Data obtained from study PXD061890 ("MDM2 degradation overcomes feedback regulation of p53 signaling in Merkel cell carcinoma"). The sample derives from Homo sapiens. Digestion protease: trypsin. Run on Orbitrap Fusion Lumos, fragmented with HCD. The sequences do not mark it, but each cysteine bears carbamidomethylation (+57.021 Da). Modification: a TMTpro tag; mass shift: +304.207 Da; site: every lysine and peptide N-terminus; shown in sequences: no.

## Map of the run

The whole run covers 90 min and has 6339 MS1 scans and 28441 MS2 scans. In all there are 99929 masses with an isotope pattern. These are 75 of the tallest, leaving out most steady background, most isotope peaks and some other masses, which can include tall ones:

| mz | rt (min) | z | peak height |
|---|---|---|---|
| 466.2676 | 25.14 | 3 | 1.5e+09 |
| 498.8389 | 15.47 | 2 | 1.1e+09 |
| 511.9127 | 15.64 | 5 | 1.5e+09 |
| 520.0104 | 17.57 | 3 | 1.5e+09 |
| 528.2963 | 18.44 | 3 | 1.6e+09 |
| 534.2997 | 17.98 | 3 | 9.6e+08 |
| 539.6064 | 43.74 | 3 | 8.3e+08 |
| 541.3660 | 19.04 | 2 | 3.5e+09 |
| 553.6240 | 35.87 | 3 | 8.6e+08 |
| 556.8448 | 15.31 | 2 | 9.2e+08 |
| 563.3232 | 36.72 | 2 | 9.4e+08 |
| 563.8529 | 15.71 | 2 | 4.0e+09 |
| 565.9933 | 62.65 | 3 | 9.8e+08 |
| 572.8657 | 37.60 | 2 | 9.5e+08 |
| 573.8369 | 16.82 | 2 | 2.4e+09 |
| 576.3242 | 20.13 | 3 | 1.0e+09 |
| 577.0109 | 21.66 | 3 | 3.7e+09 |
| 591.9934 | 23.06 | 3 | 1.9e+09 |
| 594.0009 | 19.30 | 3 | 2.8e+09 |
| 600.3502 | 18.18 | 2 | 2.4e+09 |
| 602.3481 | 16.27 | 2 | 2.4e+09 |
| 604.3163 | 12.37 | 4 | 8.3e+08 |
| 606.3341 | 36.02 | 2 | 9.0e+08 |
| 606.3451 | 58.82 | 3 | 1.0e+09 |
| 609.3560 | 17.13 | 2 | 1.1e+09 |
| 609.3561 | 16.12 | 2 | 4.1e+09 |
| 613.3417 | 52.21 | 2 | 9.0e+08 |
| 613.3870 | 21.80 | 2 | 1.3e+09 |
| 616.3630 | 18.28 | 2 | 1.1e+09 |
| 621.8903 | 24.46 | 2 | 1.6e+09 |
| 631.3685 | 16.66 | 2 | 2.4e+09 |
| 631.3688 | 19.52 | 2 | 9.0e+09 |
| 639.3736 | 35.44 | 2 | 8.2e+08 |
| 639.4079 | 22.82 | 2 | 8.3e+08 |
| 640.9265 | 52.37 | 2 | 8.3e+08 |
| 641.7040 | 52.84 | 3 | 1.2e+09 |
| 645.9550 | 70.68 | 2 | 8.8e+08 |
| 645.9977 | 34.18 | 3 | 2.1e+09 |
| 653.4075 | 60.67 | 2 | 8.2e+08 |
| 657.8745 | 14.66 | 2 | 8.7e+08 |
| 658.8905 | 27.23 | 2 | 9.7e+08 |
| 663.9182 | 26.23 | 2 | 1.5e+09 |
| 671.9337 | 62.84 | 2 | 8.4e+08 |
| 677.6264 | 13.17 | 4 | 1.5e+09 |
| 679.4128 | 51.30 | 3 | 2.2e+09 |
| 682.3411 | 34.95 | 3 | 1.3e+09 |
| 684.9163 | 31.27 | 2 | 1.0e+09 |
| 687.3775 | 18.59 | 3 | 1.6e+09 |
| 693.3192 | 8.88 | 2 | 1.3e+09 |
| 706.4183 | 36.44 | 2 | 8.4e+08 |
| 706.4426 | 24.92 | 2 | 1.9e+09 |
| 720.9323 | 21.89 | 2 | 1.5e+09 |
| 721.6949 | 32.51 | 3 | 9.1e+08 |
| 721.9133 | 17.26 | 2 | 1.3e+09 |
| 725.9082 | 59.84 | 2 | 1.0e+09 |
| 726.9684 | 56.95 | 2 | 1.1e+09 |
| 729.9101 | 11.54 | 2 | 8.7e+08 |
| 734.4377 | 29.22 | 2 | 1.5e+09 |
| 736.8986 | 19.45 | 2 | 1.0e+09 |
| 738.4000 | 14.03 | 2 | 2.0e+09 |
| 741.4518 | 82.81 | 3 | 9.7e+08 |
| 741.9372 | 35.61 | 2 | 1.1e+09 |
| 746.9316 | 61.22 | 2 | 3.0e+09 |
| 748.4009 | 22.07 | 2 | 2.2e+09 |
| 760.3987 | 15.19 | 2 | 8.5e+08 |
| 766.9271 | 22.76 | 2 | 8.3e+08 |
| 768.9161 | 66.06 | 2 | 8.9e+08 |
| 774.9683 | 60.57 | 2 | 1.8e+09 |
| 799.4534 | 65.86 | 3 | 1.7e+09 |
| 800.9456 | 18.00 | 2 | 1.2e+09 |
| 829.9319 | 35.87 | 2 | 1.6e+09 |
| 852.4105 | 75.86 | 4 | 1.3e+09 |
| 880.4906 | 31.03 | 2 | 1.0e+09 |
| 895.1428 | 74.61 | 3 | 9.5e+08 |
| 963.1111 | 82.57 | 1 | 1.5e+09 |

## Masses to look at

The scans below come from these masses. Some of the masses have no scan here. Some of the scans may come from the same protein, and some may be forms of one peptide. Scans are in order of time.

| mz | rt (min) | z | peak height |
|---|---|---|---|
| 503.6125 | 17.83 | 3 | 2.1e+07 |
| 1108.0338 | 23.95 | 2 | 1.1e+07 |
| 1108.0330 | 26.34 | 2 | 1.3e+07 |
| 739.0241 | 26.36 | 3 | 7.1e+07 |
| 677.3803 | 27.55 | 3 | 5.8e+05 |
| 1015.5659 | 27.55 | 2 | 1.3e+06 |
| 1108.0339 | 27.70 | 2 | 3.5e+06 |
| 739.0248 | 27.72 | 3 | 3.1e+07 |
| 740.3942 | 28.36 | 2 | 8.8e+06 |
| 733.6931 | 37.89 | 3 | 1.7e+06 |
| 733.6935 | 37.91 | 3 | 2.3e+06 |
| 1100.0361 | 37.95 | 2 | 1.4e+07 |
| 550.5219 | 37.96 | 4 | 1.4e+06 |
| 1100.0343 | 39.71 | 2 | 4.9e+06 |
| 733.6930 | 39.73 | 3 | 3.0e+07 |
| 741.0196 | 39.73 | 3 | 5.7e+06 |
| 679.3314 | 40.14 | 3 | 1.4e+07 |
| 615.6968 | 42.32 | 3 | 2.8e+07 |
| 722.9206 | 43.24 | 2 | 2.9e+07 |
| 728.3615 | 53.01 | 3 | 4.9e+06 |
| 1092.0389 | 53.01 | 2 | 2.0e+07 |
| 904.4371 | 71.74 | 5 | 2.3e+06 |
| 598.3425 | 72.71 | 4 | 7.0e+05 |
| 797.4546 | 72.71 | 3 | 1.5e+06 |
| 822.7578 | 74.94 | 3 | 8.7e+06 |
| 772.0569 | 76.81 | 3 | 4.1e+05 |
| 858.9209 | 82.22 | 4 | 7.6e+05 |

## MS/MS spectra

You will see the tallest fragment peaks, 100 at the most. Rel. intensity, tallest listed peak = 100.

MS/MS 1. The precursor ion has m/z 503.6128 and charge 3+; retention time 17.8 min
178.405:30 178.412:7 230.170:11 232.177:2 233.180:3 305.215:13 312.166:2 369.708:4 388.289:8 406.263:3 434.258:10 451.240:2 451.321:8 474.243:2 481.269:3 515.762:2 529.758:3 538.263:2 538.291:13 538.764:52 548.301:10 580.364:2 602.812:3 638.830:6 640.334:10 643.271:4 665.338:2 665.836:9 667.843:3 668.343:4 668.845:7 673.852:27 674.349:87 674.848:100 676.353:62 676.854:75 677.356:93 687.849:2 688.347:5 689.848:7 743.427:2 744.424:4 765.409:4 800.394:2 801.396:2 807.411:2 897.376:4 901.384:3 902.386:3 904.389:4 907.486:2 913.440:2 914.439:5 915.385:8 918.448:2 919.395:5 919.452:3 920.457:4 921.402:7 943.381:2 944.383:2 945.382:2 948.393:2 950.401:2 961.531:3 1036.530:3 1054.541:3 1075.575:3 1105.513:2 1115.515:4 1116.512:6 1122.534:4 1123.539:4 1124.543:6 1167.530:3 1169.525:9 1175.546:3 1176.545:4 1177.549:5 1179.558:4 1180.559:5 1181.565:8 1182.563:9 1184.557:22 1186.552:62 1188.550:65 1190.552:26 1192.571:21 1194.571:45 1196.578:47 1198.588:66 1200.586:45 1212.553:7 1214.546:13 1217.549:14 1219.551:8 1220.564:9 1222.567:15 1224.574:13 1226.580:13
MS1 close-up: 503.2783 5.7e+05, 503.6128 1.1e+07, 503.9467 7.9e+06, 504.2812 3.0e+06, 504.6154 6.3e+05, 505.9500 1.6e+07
Explained peaks:
451.321	y1
765.409	y3
961.531	y5
481.269	y5^2
1075.575	y6
538.291	y6^2
434.258	b1
548.301	b2
744.424	b4
907.486	b5
406.263	a1
305.215	tag ion
Call: ENPVYEK + a sodium ion in place of a proton (+21.982 Da) (site open)
Confidence in the match: less likely
From: Large ribosomal subunit protein uL18 (RPL5, P46777), if the peptide is right

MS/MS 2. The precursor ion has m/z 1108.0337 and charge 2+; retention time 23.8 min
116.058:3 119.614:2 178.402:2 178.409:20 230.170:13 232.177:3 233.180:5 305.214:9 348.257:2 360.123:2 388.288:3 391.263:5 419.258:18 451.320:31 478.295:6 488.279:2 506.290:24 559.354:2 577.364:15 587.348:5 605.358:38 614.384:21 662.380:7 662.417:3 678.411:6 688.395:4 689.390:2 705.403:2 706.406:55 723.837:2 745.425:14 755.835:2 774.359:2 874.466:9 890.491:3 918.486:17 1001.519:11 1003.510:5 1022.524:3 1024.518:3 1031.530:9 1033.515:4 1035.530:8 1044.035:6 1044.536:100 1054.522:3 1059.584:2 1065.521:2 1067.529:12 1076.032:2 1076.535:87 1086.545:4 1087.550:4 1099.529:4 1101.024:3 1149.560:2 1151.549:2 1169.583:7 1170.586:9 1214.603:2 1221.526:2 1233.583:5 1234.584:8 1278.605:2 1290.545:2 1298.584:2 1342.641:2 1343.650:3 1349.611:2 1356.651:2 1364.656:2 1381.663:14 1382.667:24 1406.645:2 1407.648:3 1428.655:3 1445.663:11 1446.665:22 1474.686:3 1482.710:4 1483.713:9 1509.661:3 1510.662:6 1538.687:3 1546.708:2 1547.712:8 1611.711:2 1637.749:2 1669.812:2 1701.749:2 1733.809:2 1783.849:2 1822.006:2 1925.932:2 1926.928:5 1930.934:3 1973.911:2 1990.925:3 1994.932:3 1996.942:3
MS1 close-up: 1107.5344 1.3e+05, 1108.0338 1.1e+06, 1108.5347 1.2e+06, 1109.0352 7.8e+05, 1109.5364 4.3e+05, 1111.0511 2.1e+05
Explained peaks:
451.320	y1
614.384	y2
745.425	y3
874.466	y4
1003.510	y5
1509.661	y9
419.258	b1
506.290	b2
605.358	b3
706.406	b4
918.486	b6
1065.521	b7
1086.545	y6-CH4SO
1233.583	y7-CH4SO
1445.663	y9-CH4SO
1546.708	y10-CH4SO
488.279	b2-H2O
587.348	b3-H2O
688.395	b4-H2O
1001.519	b7-CH4SO
1406.645	b10-CH4SO
391.263	a1
478.295	a2
577.364	a3
678.411	a4
890.491	a6
1076.032	p-CH4SO^2
1099.529	p-NH3^2
360.123	internal-PDM(ox)
305.214	tag ion
1087.550	y6-CH4SO 13C
1234.584	y7-CH4SO 13C
Call: NSVTPDM(ox)M(ox)EEMYK
Confidence in the match: almost certain
From: Large ribosomal subunit protein uL18 (RPL5, P46777)

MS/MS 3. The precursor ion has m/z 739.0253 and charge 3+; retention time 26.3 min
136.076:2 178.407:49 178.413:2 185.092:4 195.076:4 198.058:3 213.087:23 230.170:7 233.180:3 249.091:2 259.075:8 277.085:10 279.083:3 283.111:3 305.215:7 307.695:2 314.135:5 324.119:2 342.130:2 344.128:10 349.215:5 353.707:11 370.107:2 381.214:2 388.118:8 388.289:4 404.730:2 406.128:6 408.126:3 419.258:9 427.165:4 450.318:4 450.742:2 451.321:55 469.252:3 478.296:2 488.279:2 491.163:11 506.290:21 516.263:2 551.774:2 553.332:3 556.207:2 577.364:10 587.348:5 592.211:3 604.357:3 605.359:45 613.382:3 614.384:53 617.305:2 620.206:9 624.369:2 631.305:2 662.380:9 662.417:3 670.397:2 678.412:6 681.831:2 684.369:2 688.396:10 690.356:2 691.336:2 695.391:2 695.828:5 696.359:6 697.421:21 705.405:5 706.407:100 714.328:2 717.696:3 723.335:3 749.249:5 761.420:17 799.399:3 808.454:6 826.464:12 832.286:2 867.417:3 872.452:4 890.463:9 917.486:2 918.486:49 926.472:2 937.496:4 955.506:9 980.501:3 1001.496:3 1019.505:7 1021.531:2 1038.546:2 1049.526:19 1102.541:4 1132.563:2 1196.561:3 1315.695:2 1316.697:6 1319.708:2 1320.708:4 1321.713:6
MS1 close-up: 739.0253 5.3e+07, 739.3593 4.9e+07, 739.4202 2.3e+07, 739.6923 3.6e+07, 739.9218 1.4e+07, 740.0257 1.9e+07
Same neutral mass as scan 2, at another charge, but 2 min later. A modification may sit on another residue here, which would move the fragments between the two sites. Recurring here: that scan's b1, b2, b3, b4, b6, y1 and y2.
Explained peaks:
451.321	y1
614.384	y2
307.695	y2^2
761.420	y3
381.214	y3^2
890.463	y4
1019.505	y5
419.258	b1
506.290	b2
605.359	b3
706.407	b4
918.486	b6
1049.526	b7
1196.561	b8
697.421	y3-CH4SO
349.215	y3-CH4SO^2
826.464	y4-CH4SO
872.452	y4-H2O
955.506	y5-CH4SO
1001.496	y5-H2O
1102.541	y6-CH4SO
488.279	b2-H2O
587.348	b3-H2O
688.396	b4-H2O
1132.563	b8-CH4SO
478.296	a2
577.364	a3
678.412	a4
1021.531	a7
717.696	p-CH4SO^3
185.092	internal-PD-CO
213.087	internal-PD
249.091	internal-M(ox)E-CO
259.075	internal-M(ox)E-H2O
277.085	internal-M(ox)E
279.083	internal-MM(ox)
314.135	internal-TPD
344.128	internal-PDM
388.118	internal-M(ox)EE-H2O
406.128	internal-M(ox)EE
408.126	internal-MM(ox)E
491.163	internal-PDMM(ox)
620.206	internal-PDMM(ox)E
749.249	internal-PDMM(ox)EE
136.076	imm Y
305.215	tag ion
Call: NSVTPDMM(ox)EEM(ox)YK
Confidence in the match: almost certain
From: Large ribosomal subunit protein uL18 (RPL5, P46777)

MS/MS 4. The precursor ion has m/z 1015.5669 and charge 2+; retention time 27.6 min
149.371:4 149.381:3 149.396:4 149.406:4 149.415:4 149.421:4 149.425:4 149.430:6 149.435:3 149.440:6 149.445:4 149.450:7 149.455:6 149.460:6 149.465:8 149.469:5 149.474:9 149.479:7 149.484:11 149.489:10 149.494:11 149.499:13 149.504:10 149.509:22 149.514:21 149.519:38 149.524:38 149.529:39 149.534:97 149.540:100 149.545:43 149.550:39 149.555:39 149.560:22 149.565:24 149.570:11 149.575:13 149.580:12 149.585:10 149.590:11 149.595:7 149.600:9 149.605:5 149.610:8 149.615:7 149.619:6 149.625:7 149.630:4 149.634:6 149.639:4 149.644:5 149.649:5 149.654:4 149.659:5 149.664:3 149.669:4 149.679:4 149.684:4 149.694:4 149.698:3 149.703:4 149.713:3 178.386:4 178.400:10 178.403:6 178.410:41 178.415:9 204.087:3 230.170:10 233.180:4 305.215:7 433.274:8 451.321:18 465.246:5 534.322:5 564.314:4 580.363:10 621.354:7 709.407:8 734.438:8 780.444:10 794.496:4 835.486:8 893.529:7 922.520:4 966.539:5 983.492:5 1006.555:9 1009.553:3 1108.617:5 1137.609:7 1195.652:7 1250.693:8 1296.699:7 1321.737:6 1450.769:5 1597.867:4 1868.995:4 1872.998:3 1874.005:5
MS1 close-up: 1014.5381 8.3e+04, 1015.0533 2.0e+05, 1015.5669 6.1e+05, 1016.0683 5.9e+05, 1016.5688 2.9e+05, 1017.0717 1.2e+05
Explained peaks:
451.321	y1
580.363	y2
709.407	y3
780.444	y4
893.529	y5
1108.617	y7
1195.652	y8
1296.699	y9
1597.867	y12
433.274	b1
534.322	b2
621.354	b3
734.438	b4
835.486	b5
922.520	b6
1009.553	b7
1137.609	b8
1250.693	b9
1321.737	b10
1450.769	b11
1006.555	p-H2O^2
305.215	tag ion
Call: QTSLTSSQLAEEK
Confidence in the match: highly likely
From: Angiomotin-like protein 1 (AMOTL1, Q8IY63)

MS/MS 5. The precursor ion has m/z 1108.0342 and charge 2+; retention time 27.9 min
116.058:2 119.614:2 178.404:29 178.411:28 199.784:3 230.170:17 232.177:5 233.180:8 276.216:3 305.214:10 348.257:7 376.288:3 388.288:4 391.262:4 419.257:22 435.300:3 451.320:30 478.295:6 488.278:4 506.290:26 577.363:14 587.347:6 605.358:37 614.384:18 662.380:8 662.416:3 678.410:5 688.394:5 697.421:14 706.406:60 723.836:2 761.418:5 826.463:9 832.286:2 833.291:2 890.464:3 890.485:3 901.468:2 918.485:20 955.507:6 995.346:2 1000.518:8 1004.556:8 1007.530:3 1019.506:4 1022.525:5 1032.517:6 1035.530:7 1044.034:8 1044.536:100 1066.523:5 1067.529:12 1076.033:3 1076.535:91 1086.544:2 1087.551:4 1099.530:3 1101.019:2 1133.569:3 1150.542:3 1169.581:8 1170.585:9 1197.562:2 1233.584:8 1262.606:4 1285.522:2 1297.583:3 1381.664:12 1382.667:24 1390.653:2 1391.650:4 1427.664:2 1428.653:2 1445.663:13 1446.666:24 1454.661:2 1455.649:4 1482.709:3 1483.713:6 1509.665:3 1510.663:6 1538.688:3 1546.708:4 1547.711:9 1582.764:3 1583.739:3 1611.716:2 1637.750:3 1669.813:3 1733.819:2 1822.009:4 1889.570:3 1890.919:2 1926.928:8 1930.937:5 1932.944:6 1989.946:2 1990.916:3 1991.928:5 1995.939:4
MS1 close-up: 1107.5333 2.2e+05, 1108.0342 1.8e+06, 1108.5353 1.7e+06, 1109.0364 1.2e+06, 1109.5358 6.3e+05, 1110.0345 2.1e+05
Same neutral mass as scan 3, in a different charge state, but 2 min later. A modification may sit on another residue here, which would move the fragments between the two sites. The peaks in common include that scan's b3, b4, b6, y1, y2, y3, y4 and y5.
Explained peaks:
451.320	y1
614.384	y2
761.418	y3
890.464	y4
1019.506	y5
1150.542	y6
1297.583	y7
1509.665	y9
419.257	b1
506.290	b2
605.358	b3
706.406	b4
918.485	b6
697.421	y3-CH4SO
826.463	y4-CH4SO
955.507	y5-CH4SO
1086.544	y6-CH4SO
1233.584	y7-CH4SO
1445.663	y9-CH4SO
1546.708	y10-CH4SO
488.278	b2-H2O
587.347	b3-H2O
688.394	b4-H2O
1390.653	b10-CH4SO
391.262	a1
478.295	a2
577.363	a3
678.410	a4
890.485	a6
1076.033	p-CH4SO^2
1099.530	p-NH3^2
305.214	tag ion
Call: NSVTPDM(ox)MEEM(ox)YK
Confidence in the match: highly likely
Could also be: NSVTPDMM(ox)EEM(ox)YK, less likely
The fragments leave the site open.
From: Large ribosomal subunit protein uL18 (RPL5, P46777)

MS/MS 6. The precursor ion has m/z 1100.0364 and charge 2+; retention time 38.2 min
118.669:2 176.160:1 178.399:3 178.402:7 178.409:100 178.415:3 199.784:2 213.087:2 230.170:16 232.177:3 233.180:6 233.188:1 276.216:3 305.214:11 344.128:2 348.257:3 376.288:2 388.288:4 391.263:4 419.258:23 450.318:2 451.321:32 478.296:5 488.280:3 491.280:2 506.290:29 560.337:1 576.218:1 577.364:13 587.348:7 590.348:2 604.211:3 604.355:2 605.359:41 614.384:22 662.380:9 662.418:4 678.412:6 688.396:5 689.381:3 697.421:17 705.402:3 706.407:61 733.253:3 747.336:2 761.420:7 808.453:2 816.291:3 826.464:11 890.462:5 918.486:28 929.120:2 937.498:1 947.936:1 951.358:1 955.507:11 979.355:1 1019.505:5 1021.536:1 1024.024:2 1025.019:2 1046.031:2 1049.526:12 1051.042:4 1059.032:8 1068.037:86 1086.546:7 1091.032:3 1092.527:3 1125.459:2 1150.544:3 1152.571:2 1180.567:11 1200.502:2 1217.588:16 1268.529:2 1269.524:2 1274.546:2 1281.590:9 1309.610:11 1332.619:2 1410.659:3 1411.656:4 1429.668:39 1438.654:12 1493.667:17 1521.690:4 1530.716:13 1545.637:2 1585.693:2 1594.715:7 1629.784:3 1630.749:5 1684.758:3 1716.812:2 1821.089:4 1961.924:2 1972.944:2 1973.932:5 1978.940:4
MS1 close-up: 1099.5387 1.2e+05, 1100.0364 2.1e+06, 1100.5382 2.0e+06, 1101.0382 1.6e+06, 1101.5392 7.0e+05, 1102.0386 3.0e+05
Against scan 2, this peptide measures about 15.99 Da lighter. The peaks in common include scan 2's b1, b2, b3, b4, b6, y1 and y2. Moved by the same mass: that scan's b7 to 1049.526, y9 to 1493.667.
Explained peaks:
451.321	y1
614.384	y2
761.420	y3
890.462	y4
1019.505	y5
1150.544	y6
1281.590	y7
1493.667	y9
747.336	y9^2
1594.715	y10
419.258	b1
506.290	b2
605.359	b3
706.407	b4
918.486	b6
1049.526	b7
1180.567	b8
1309.610	b9
1438.654	b10
1585.693	b11
697.421	y3-CH4SO
826.464	y4-CH4SO
955.507	y5-CH4SO
1086.546	y6-CH4SO
1217.588	y7-CH4SO
1332.619	y8-CH4SO
1429.668	y9-CH4SO
1530.716	y10-CH4SO
1629.784	y11-CH4SO
1716.812	y12-CH4SO
488.280	b2-H2O
587.348	b3-H2O
688.396	b4-H2O
689.381	b4-NH3
1521.690	b11-CH4SO
1684.758	b12-CH4SO
391.263	a1
478.296	a2
577.364	a3
678.412	a4
1021.536	a7
1152.571	a8
1410.659	a10
1068.037	p-CH4SO^2
1091.032	p-H2O^2
213.087	internal-PD
344.128	internal-PDM
604.211	internal-PDMME
733.253	internal-PDMMEE
305.214	tag ion
1411.656	a10 13C
Call: NSVTPDMMEEM(ox)YK
Confidence in the match: almost certain
From: Large ribosomal subunit protein uL18 (RPL5, P46777)

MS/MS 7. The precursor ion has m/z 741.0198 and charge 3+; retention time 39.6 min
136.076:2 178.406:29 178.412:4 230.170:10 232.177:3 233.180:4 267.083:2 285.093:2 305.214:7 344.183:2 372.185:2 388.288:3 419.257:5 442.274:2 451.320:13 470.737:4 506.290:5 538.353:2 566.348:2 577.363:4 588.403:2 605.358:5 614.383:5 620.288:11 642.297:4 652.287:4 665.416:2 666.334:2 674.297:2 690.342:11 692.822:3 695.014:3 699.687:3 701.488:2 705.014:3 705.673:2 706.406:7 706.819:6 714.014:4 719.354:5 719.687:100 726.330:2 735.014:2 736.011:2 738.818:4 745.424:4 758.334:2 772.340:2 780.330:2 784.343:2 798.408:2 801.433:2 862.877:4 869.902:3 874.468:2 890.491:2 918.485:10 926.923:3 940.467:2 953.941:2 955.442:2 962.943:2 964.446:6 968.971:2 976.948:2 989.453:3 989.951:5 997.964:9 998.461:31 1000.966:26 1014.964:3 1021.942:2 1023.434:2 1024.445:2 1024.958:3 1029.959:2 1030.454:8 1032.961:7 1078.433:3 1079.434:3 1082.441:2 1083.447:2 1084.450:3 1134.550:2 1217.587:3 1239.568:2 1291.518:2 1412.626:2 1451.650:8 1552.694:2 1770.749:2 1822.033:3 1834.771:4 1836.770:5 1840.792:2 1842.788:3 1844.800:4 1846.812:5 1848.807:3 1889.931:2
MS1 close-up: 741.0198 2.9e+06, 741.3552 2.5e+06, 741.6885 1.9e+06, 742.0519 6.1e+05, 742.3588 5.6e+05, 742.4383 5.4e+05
Explained peaks:
451.320	y1
614.383	y2
745.424	y3
874.468	y4
1134.550	y6
758.334	y9^2
419.257	b1
506.290	b2
605.358	b3
706.406	b4
940.467	b6
1217.587	y7-CH4SO
1451.650	y9-CH4SO
726.330	y9-CH4SO^2
1552.694	y10-CH4SO
1412.626	b10-CH4SO
577.363	a3
719.687	p-CH4SO^3
735.014	p-H2O^3
136.076	imm Y
305.214	tag ion
Call: NSVTPDM(ox)MEEMYK plus a sodium ion in place of a proton (+21.982 Da), site not determined
Confidence in the match: less likely
From: Large ribosomal subunit protein uL18 (RPL5, P46777), if the peptide is right

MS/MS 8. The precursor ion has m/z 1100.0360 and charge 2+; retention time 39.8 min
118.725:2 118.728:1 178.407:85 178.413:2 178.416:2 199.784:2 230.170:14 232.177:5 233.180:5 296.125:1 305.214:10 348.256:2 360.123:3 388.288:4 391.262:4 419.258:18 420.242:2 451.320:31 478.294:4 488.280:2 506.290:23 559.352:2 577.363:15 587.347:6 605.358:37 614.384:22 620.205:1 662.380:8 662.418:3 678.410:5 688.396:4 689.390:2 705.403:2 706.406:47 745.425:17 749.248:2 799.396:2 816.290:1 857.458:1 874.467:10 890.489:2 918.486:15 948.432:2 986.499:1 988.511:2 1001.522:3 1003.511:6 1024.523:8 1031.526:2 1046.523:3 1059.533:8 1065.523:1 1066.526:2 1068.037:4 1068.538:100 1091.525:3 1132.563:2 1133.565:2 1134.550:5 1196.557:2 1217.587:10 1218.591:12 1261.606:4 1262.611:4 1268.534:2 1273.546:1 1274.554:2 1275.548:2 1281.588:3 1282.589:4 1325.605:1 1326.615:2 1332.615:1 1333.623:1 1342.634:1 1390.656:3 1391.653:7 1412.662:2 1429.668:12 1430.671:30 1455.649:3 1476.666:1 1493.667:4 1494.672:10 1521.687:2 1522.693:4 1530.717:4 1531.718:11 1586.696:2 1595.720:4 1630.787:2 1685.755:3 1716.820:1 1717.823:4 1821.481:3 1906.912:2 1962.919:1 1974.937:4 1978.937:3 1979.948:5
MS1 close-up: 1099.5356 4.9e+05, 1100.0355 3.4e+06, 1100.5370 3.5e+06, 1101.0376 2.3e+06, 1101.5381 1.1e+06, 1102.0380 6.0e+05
The same precursor as scan 6, but 2 min later. A modification may sit on another residue here, which would move the fragments between the two sites. The peaks in common include that scan's b2, b3, b4, b6, y1, y2, y7 and y9.
Explained peaks:
451.320	y1
614.384	y2
745.425	y3
874.467	y4
1003.511	y5
1134.550	y6
1281.588	y7
1493.667	y9
419.258	b1
506.290	b2
605.358	b3
706.406	b4
918.486	b6
1065.523	b7
1196.557	b8
1325.605	b9
1217.587	y7-CH4SO
1332.615	y8-CH4SO
1429.668	y9-CH4SO
1530.717	y10-CH4SO
1716.820	y12-CH4SO
488.280	b2-H2O
587.347	b3-H2O
688.396	b4-H2O
1001.522	b7-CH4SO
1132.563	b8-CH4SO
1261.606	b9-CH4SO
1390.656	b10-CH4SO
1521.687	b11-CH4SO
391.262	a1
478.294	a2
577.363	a3
678.410	a4
890.489	a6
1068.037	p-CH4SO^2
1091.525	p-NH3^2
360.123	internal-PDM(ox)
620.205	internal-PDM(ox)ME
749.248	internal-PDM(ox)MEE
305.214	tag ion
1066.526	b7 13C
1133.565	b8-CH4SO 13C
1218.591	y7-CH4SO 13C
1262.611	b9-CH4SO 13C
1326.615	b9 13C
1333.623	y8-CH4SO 13C
Call: NSVTPDM(ox)MEEMYK
Confidence in the match: almost certain
From: Large ribosomal subunit protein uL18 (RPL5, P46777)

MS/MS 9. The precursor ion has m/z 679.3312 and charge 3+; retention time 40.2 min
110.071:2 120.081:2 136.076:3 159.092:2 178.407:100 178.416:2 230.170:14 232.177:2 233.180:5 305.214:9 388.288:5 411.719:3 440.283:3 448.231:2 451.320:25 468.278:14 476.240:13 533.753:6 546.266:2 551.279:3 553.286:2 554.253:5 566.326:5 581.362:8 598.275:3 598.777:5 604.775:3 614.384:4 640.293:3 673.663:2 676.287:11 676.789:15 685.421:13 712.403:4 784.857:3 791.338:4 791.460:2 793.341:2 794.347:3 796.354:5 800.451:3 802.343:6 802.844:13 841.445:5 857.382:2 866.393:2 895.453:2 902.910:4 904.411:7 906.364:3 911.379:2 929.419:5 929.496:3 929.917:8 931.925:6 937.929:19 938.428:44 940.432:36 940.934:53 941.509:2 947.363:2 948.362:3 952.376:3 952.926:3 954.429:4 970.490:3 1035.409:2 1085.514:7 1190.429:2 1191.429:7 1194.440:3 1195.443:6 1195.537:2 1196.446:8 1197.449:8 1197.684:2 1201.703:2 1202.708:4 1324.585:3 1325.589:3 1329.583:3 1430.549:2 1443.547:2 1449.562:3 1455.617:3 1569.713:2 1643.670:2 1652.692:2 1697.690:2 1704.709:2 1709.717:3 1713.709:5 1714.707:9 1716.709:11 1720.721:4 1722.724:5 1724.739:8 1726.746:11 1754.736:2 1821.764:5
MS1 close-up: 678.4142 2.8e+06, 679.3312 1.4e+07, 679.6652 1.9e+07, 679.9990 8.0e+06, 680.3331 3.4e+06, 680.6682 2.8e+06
Explained peaks:
451.320	y1
614.384	y2
685.421	y3
411.719	y4^2
476.240	y5^2
533.753	y6^2
1195.537	y7
598.275	y7^2
1324.585	y8
1455.617	y9
784.857	y10^2
468.278	b1
581.362	b2
712.403	b3
841.445	b4
970.490	b5
1085.514	b6
440.283	a1
136.076	imm Y
305.214	tag ion
598.777	y7^2 13C
1325.589	y8 13C
Call: YLMEEDEDAYK + a sodium ion in place of a proton (+21.982 Da) (site open)
Confidence in the match: highly likely
From: Large ribosomal subunit protein uL18 (RPL5, P46777)

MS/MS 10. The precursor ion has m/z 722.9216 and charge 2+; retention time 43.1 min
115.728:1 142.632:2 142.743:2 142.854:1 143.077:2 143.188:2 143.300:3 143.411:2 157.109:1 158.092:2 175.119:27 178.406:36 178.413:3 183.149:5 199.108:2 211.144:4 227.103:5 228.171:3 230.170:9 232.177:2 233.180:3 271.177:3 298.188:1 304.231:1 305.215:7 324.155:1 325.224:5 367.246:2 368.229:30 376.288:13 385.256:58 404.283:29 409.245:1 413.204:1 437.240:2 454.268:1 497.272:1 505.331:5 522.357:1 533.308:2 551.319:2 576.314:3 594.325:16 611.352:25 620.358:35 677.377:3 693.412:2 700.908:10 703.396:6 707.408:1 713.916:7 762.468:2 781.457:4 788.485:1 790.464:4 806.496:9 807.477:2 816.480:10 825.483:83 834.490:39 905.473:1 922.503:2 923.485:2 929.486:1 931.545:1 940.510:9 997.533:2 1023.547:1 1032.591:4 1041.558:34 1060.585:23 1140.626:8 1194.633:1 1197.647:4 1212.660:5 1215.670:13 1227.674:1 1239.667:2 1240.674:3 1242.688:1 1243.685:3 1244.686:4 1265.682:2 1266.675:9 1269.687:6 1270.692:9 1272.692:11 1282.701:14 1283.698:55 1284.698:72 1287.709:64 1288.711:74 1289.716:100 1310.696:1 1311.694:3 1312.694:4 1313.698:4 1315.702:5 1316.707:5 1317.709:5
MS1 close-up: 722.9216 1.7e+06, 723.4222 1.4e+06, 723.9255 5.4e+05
Explained peaks:
175.119	y1
385.256	y3
611.352	y5
825.483	y7
940.510	y8
1041.558	y9
404.283	b1
505.331	b2
620.358	b3
834.490	b5
931.545	b6
1060.585	b7
157.109	y1-H2O
158.092	y1-NH3
271.177	y2-NH3
367.246	y3-H2O
368.229	y3-NH3
497.272	y4-NH3
594.325	y5-NH3
707.408	y6-NH3
807.477	y7-H2O
922.503	y8-H2O
923.485	y8-NH3
1023.547	y9-H2O
703.396	b4-H2O
816.480	b5-H2O
376.288	a1
806.496	a5
1032.591	a7
713.916	p-H2O^2
183.149	internal-IP-CO
199.108	internal-PE-CO
211.144	internal-IP
227.103	internal-PE
324.155	internal-PEP
437.240	internal-IPEP
305.215	tag ion
Call: VTDTIPEPLR
Confidence in the match: almost certain
From: Lon protease homolog, mitochondrial (LONP1, P36776)

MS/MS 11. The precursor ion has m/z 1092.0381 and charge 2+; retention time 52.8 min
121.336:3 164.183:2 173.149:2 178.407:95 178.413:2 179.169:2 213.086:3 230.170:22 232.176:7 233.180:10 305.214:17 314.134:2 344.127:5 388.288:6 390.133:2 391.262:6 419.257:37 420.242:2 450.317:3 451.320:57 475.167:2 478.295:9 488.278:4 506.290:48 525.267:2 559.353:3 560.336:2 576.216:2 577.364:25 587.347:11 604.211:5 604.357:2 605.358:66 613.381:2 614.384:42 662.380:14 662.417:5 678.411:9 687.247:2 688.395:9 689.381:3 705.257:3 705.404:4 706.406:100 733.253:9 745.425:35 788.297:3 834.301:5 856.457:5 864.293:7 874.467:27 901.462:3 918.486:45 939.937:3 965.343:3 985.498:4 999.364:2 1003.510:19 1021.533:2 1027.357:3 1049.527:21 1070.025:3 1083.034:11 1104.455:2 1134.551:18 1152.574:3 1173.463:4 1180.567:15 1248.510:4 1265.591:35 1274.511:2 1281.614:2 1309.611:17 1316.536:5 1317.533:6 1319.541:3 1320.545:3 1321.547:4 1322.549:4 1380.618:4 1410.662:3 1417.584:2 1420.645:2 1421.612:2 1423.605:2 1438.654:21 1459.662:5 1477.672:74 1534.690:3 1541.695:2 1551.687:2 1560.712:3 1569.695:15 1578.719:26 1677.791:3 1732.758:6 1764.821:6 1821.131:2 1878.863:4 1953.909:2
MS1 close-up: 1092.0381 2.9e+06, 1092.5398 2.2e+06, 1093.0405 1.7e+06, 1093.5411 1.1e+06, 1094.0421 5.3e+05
Compared with scan 8, this peptide measures about 16.00 Da lighter. Recurring here: that scan's b4, b6, y1, y2, y3, y4, y5 and y6. Moved by the same mass: that scan's b7 to 1049.527, b8 to 1180.567, b9 to 1309.611, y7 to 1265.591, y9 to 1477.672.
Explained peaks:
451.320	y1
614.384	y2
745.425	y3
874.467	y4
1003.510	y5
1134.551	y6
1265.591	y7
1380.618	y8
1477.672	y9
1578.719	y10
1677.791	y11
1764.821	y12
419.257	b1
506.290	b2
605.358	b3
706.406	b4
918.486	b6
1049.527	b7
1180.567	b8
1309.611	b9
1438.654	b10
1569.695	b11
1732.758	b12
856.457	y4-H2O
985.498	y5-H2O
1459.662	y9-H2O
1560.712	y10-H2O
488.278	b2-H2O
587.347	b3-H2O
688.395	b4-H2O
689.381	b4-NH3
901.462	b6-NH3
1420.645	b10-H2O
1551.687	b11-H2O
391.262	a1
478.295	a2
577.364	a3
678.411	a4
1021.533	a7
1152.574	a8
1281.614	a9
1410.662	a10
1541.695	a11
1083.034	p-H2O^2
213.086	internal-PD
314.134	internal-TPD
344.127	internal-PDM
390.133	internal-MEE
475.167	internal-PDMM
604.211	internal-PDMME
733.253	internal-PDMMEE
305.214	tag ion
Call: NSVTPDMMEEMYK
Confidence in the match: almost certain
From: Large ribosomal subunit protein uL18 (RPL5, P46777)

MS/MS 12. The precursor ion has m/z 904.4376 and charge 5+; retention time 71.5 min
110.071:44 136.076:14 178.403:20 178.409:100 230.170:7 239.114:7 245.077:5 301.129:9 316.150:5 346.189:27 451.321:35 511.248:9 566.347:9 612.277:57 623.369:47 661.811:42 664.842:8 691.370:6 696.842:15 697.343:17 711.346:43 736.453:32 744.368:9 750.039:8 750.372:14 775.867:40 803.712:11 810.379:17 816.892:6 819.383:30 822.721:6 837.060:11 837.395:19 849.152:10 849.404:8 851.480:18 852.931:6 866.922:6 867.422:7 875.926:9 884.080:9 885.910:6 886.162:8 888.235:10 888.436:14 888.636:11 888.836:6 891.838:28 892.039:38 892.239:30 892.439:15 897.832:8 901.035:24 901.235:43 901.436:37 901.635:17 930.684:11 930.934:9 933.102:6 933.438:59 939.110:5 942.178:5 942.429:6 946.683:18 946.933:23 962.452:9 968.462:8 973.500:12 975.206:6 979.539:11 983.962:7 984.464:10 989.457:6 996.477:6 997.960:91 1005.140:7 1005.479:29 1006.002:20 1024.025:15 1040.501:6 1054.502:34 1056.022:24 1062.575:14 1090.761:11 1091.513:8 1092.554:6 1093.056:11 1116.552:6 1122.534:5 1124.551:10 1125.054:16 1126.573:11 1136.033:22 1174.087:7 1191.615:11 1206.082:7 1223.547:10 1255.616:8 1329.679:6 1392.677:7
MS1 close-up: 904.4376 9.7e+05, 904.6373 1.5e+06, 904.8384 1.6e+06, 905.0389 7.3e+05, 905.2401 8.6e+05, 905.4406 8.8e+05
Explained peaks:
451.321	y1
566.347	y2
623.369	y3
736.453	y4
851.480	y5
979.539	y6
1126.573	y7
1255.616	y8
1392.677	y9
696.842	y9^2
852.931	y12^2
1056.022	y16^2
1124.551	y17^2
750.039	y17^3
1206.082	y18^2
691.370	b3
346.189	b3^2
892.439	b5
511.248	b6^2
1223.547	b8
612.277	b8^2
661.811	b9^2
711.346	b10^2
775.867	b11^2
819.383	b12^2
875.926	b13^2
933.438	b14^2
997.960	b15^2
1054.502	b16^2
1136.033	b17^2
837.060	b19^3
962.452	b23^3
1005.140	b24^3
1062.575	y7-CH4SO
1191.615	y8-CH4SO
664.842	y9-CH4SO^2
1024.025	y16-CH4SO^2
1092.554	y17-CH4SO^2
1174.087	y18-CH4SO^2
810.379	b12-H2O^2
866.922	b13-H2O^2
901.035	p-NH3^5
239.114	internal-HT
245.077	internal-DE
301.129	internal-YH
316.150	internal-VES
110.071	imm H
136.076	imm Y
697.343	y9^2 13C
750.372	y17^3 13C
837.395	b19^3 13C
867.422	b13-H2O^2 13C
901.235	p-NH3^5 13C
901.436	p-NH3^5 13C2
901.635	p-NH3^5 13C3
1093.056	y17-CH4SO^2 13C
1125.054	y17^2 13C
Call: RDDSNESDVVESLDEIYHTGTFAQIHEM(ox)QDLGDK
Confidence in the match: almost certain
From: Lon protease homolog, mitochondrial (LONP1, P36776)

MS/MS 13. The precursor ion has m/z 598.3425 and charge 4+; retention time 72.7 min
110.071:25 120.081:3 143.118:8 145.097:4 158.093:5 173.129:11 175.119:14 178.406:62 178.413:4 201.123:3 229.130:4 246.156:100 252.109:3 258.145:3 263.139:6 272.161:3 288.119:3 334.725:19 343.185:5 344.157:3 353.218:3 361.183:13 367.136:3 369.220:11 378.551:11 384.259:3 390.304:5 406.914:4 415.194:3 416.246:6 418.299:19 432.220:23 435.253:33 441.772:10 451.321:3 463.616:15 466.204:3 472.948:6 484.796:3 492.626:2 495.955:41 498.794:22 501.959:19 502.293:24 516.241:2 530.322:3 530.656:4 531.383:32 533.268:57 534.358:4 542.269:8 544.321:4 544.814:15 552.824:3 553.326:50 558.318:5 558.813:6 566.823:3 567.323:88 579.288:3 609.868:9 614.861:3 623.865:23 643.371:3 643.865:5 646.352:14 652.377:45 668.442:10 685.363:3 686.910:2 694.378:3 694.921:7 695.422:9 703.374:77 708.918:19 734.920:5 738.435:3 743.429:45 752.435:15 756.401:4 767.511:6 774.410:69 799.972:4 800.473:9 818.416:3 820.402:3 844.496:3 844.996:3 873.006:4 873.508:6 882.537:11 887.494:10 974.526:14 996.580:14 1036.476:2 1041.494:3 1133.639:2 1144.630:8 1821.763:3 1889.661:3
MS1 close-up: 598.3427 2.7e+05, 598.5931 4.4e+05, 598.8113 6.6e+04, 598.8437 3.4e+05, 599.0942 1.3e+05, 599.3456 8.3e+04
Explained peaks:
175.119	y1
246.156	y2
361.183	y3
432.220	y4
533.268	y5
646.352	y6
703.374	y7
774.410	y8
887.494	y9
974.526	y10
1144.630	y12
418.299	b1
531.383	b2
668.442	b3
334.725	b3^2
767.511	b4
384.259	b4^2
882.537	b5
441.772	b5^2
996.580	b6
498.794	b6^2
1133.639	b7
567.323	b7^2
378.551	b7^3
623.865	b8^2
416.246	b8^3
652.377	b9^2
435.253	b9^3
708.918	b10^2
472.948	b10^3
752.435	b11^2
501.959	b11^3
844.496	b13^2
873.006	b14^2
158.093	y1-NH3
229.130	y2-NH3
344.157	y3-NH3
415.194	y4-NH3
516.241	y5-NH3
685.363	y7-H2O
343.185	y7-H2O^2
756.401	y8-H2O
558.318	b7-H2O^2
558.813	b7-NH3^2
614.861	b8-H2O^2
643.371	b9-H2O^2
643.865	b9-NH3^2
743.429	b11-H2O^2
799.972	b12-H2O^2
390.304	a1
173.129	internal-IS-CO
201.123	internal-IS
252.109	internal-NH
258.145	internal-GIS
272.161	internal-SIA
288.119	internal-TAD
367.136	internal-DNH
466.204	internal-HVDN
110.071	imm H
502.293	b11^3 13C
844.996	b13^2 13C
873.508	b14^2 13C
Call: ILHVDNHIGISIAGLTADAR
Confidence in the match: almost certain
From: Proteasome subunit alpha type-1 (PSMA1, P25786)

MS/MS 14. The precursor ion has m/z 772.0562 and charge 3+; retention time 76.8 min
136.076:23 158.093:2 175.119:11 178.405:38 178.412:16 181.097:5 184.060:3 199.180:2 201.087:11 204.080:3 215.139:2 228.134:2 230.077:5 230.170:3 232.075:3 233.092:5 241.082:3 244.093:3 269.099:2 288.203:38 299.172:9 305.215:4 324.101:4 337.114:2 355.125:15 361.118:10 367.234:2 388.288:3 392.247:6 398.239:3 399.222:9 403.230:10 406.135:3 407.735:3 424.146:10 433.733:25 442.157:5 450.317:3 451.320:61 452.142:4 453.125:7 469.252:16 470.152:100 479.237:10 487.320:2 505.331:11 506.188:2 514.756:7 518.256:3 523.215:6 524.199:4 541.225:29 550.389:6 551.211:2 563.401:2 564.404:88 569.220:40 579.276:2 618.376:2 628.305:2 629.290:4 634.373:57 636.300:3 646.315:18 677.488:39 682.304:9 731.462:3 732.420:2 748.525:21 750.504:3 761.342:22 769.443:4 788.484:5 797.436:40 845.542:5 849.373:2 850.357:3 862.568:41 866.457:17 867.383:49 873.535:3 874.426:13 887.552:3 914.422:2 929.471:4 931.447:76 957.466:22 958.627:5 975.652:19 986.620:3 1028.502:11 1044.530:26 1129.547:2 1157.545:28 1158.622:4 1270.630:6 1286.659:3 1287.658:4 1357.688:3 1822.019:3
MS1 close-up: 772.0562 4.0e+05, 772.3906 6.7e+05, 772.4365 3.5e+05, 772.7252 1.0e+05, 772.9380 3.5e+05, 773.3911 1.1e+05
Explained peaks:
175.119	y1
288.203	y2
403.230	y3
518.256	y4
646.315	y5
761.342	y6
874.426	y7
931.447	y8
1044.530	y9
1286.659	y11
1357.688	y12
392.247	b1
505.331	b2
634.373	b3
797.436	b4
957.466	b5
1028.502	b6
1157.545	b7
1270.630	b8
158.093	y1-NH3
628.305	y5-H2O
629.290	y5-NH3
914.422	y8-NH3
487.320	b2-H2O
769.443	a4
929.471	a5
1129.547	a7
361.118	internal-CAE
399.222	internal-LGLD
136.076	imm Y
305.215	tag ion
1287.658	y11 13C
Call: SLEYCAELLGLDQDDLR
Confidence in the match: almost certain
From: Unconventional myosin-VI (MYO6, Q9UM54)

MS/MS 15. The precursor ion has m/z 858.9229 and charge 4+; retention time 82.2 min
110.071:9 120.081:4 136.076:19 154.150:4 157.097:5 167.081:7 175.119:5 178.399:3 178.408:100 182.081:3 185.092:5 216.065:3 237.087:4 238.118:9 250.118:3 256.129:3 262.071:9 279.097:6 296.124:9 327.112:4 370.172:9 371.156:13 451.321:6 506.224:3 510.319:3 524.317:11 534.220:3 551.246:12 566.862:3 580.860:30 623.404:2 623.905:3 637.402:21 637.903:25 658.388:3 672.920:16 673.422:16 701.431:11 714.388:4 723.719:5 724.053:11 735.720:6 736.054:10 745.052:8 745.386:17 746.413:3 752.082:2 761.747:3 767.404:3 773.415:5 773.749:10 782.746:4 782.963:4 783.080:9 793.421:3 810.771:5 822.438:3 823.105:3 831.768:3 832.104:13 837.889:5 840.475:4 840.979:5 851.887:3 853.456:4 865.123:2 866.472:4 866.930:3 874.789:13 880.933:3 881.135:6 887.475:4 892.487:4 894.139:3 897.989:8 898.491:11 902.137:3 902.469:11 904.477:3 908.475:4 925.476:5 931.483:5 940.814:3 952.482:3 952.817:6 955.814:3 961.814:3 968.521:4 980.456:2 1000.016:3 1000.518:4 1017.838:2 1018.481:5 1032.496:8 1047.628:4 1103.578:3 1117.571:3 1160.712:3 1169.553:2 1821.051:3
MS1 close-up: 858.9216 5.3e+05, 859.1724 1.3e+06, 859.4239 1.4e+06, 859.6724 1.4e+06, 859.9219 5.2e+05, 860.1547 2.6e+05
Explained peaks:
182.081	y1
296.124	y2
551.246	y5
1047.628	b7
524.317	b7^2
1160.712	b8
580.860	b8^2
637.402	b9^2
672.920	b10^2
701.431	b11^2
782.963	b12^2
840.475	b13^2
897.989	b14^2
1000.016	b16^2
745.052	b18^3
782.746	b19^3
831.768	b20^3
279.097	y2-NH3
534.220	y5-NH3
238.118	internal-PSA-H2O
256.129	internal-PSA
370.172	internal-PSAN
110.071	imm H
120.081	imm F
136.076	imm Y
637.903	b9^2 13C
673.422	b10^2 13C
745.386	b18^3 13C
783.080	b19^3 13C
840.979	b13^2 13C
898.491	b14^2 13C
1000.518	b16^2 13C
Call: RPYGVGLLIAGYDDM(ox)GPHIFQTCPSANY
Confidence in the match: highly likely
From: Proteasome subunit alpha type-1 (PSMA1, P25786)

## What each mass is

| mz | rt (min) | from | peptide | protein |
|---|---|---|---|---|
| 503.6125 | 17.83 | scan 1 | ENPVYEK with a sodium ion in place of a proton (+21.982 Da); the site is not settled (only a guess) | RPL5, if the peptide is right |
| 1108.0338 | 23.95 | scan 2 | NSVTPDM(ox)M(ox)EEMYK | RPL5 |
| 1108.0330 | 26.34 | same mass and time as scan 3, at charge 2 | NSVTPDMM(ox)EEM(ox)YK | RPL5 |
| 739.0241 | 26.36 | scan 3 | NSVTPDMM(ox)EEM(ox)YK | RPL5 |
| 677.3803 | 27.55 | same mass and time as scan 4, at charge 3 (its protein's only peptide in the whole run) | QTSLTSSQLAEEK | AMOTL1 (rests on one peptide) |
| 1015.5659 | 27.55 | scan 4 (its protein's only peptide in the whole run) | QTSLTSSQLAEEK | AMOTL1 (rests on one peptide) |
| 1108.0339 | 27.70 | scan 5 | NSVTPDM(ox)MEEM(ox)YK (site uncertain) | RPL5 |
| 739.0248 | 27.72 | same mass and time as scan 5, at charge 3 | NSVTPDM(ox)MEEM(ox)YK (site uncertain) | RPL5 |
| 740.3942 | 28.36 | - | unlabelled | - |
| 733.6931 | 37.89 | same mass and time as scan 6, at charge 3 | NSVTPDMMEEM(ox)YK | RPL5 |
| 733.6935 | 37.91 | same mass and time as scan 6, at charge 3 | NSVTPDMMEEM(ox)YK | RPL5 |
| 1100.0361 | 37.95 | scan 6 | NSVTPDMMEEM(ox)YK | RPL5 |
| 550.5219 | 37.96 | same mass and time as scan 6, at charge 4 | NSVTPDMMEEM(ox)YK | RPL5 |
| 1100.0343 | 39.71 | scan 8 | NSVTPDM(ox)MEEMYK | RPL5 |
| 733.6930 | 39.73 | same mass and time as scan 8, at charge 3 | NSVTPDM(ox)MEEMYK | RPL5 |
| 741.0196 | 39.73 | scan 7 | NSVTPDM(ox)MEEMYK with a sodium ion in place of a proton (+21.982 Da); the site is not settled (only a guess) | RPL5, if the peptide is right |
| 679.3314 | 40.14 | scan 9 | YLMEEDEDAYK + a sodium ion in place of a proton (+21.982 Da) (site open) | RPL5 |
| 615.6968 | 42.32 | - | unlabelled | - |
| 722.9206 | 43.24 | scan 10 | VTDTIPEPLR | LONP1 |
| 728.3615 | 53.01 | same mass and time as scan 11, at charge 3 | NSVTPDMMEEMYK | RPL5 |
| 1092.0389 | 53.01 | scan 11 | NSVTPDMMEEMYK | RPL5 |
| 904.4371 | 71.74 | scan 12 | RDDSNESDVVESLDEIYHTGTFAQIHEM(ox)QDLGDK | LONP1 |
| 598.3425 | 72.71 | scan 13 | ILHVDNHIGISIAGLTADAR | PSMA1 |
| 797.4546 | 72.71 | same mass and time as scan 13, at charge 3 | ILHVDNHIGISIAGLTADAR | PSMA1 |
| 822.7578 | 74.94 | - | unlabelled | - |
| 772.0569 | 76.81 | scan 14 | SLEYCAELLGLDQDDLR | MYO6 |
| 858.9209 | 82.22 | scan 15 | RPYGVGLLIAGYDDM(ox)GPHIFQTCPSANY | PSMA1 |

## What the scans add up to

- Scans 2, 3, 5, 6, 8, 9 and 11: 2 peptides of Large ribosomal subunit protein uL18 (RPL5, P46777). These scans cover residues 210-220 and 229-241 of its 297 residues. Scans 1 and 7 may belong here too.
- Scans 10 and 12: 2 peptides of Lon protease homolog, mitochondrial (LONP1, P36776). These scans cover residues 170-203 and 641-650 of its 959 residues.
- Scans 13 and 15: 2 peptides of Proteasome subunit alpha type-1 (PSMA1, P25786). These scans cover residues 63-82 and 126-153 of its 263 residues.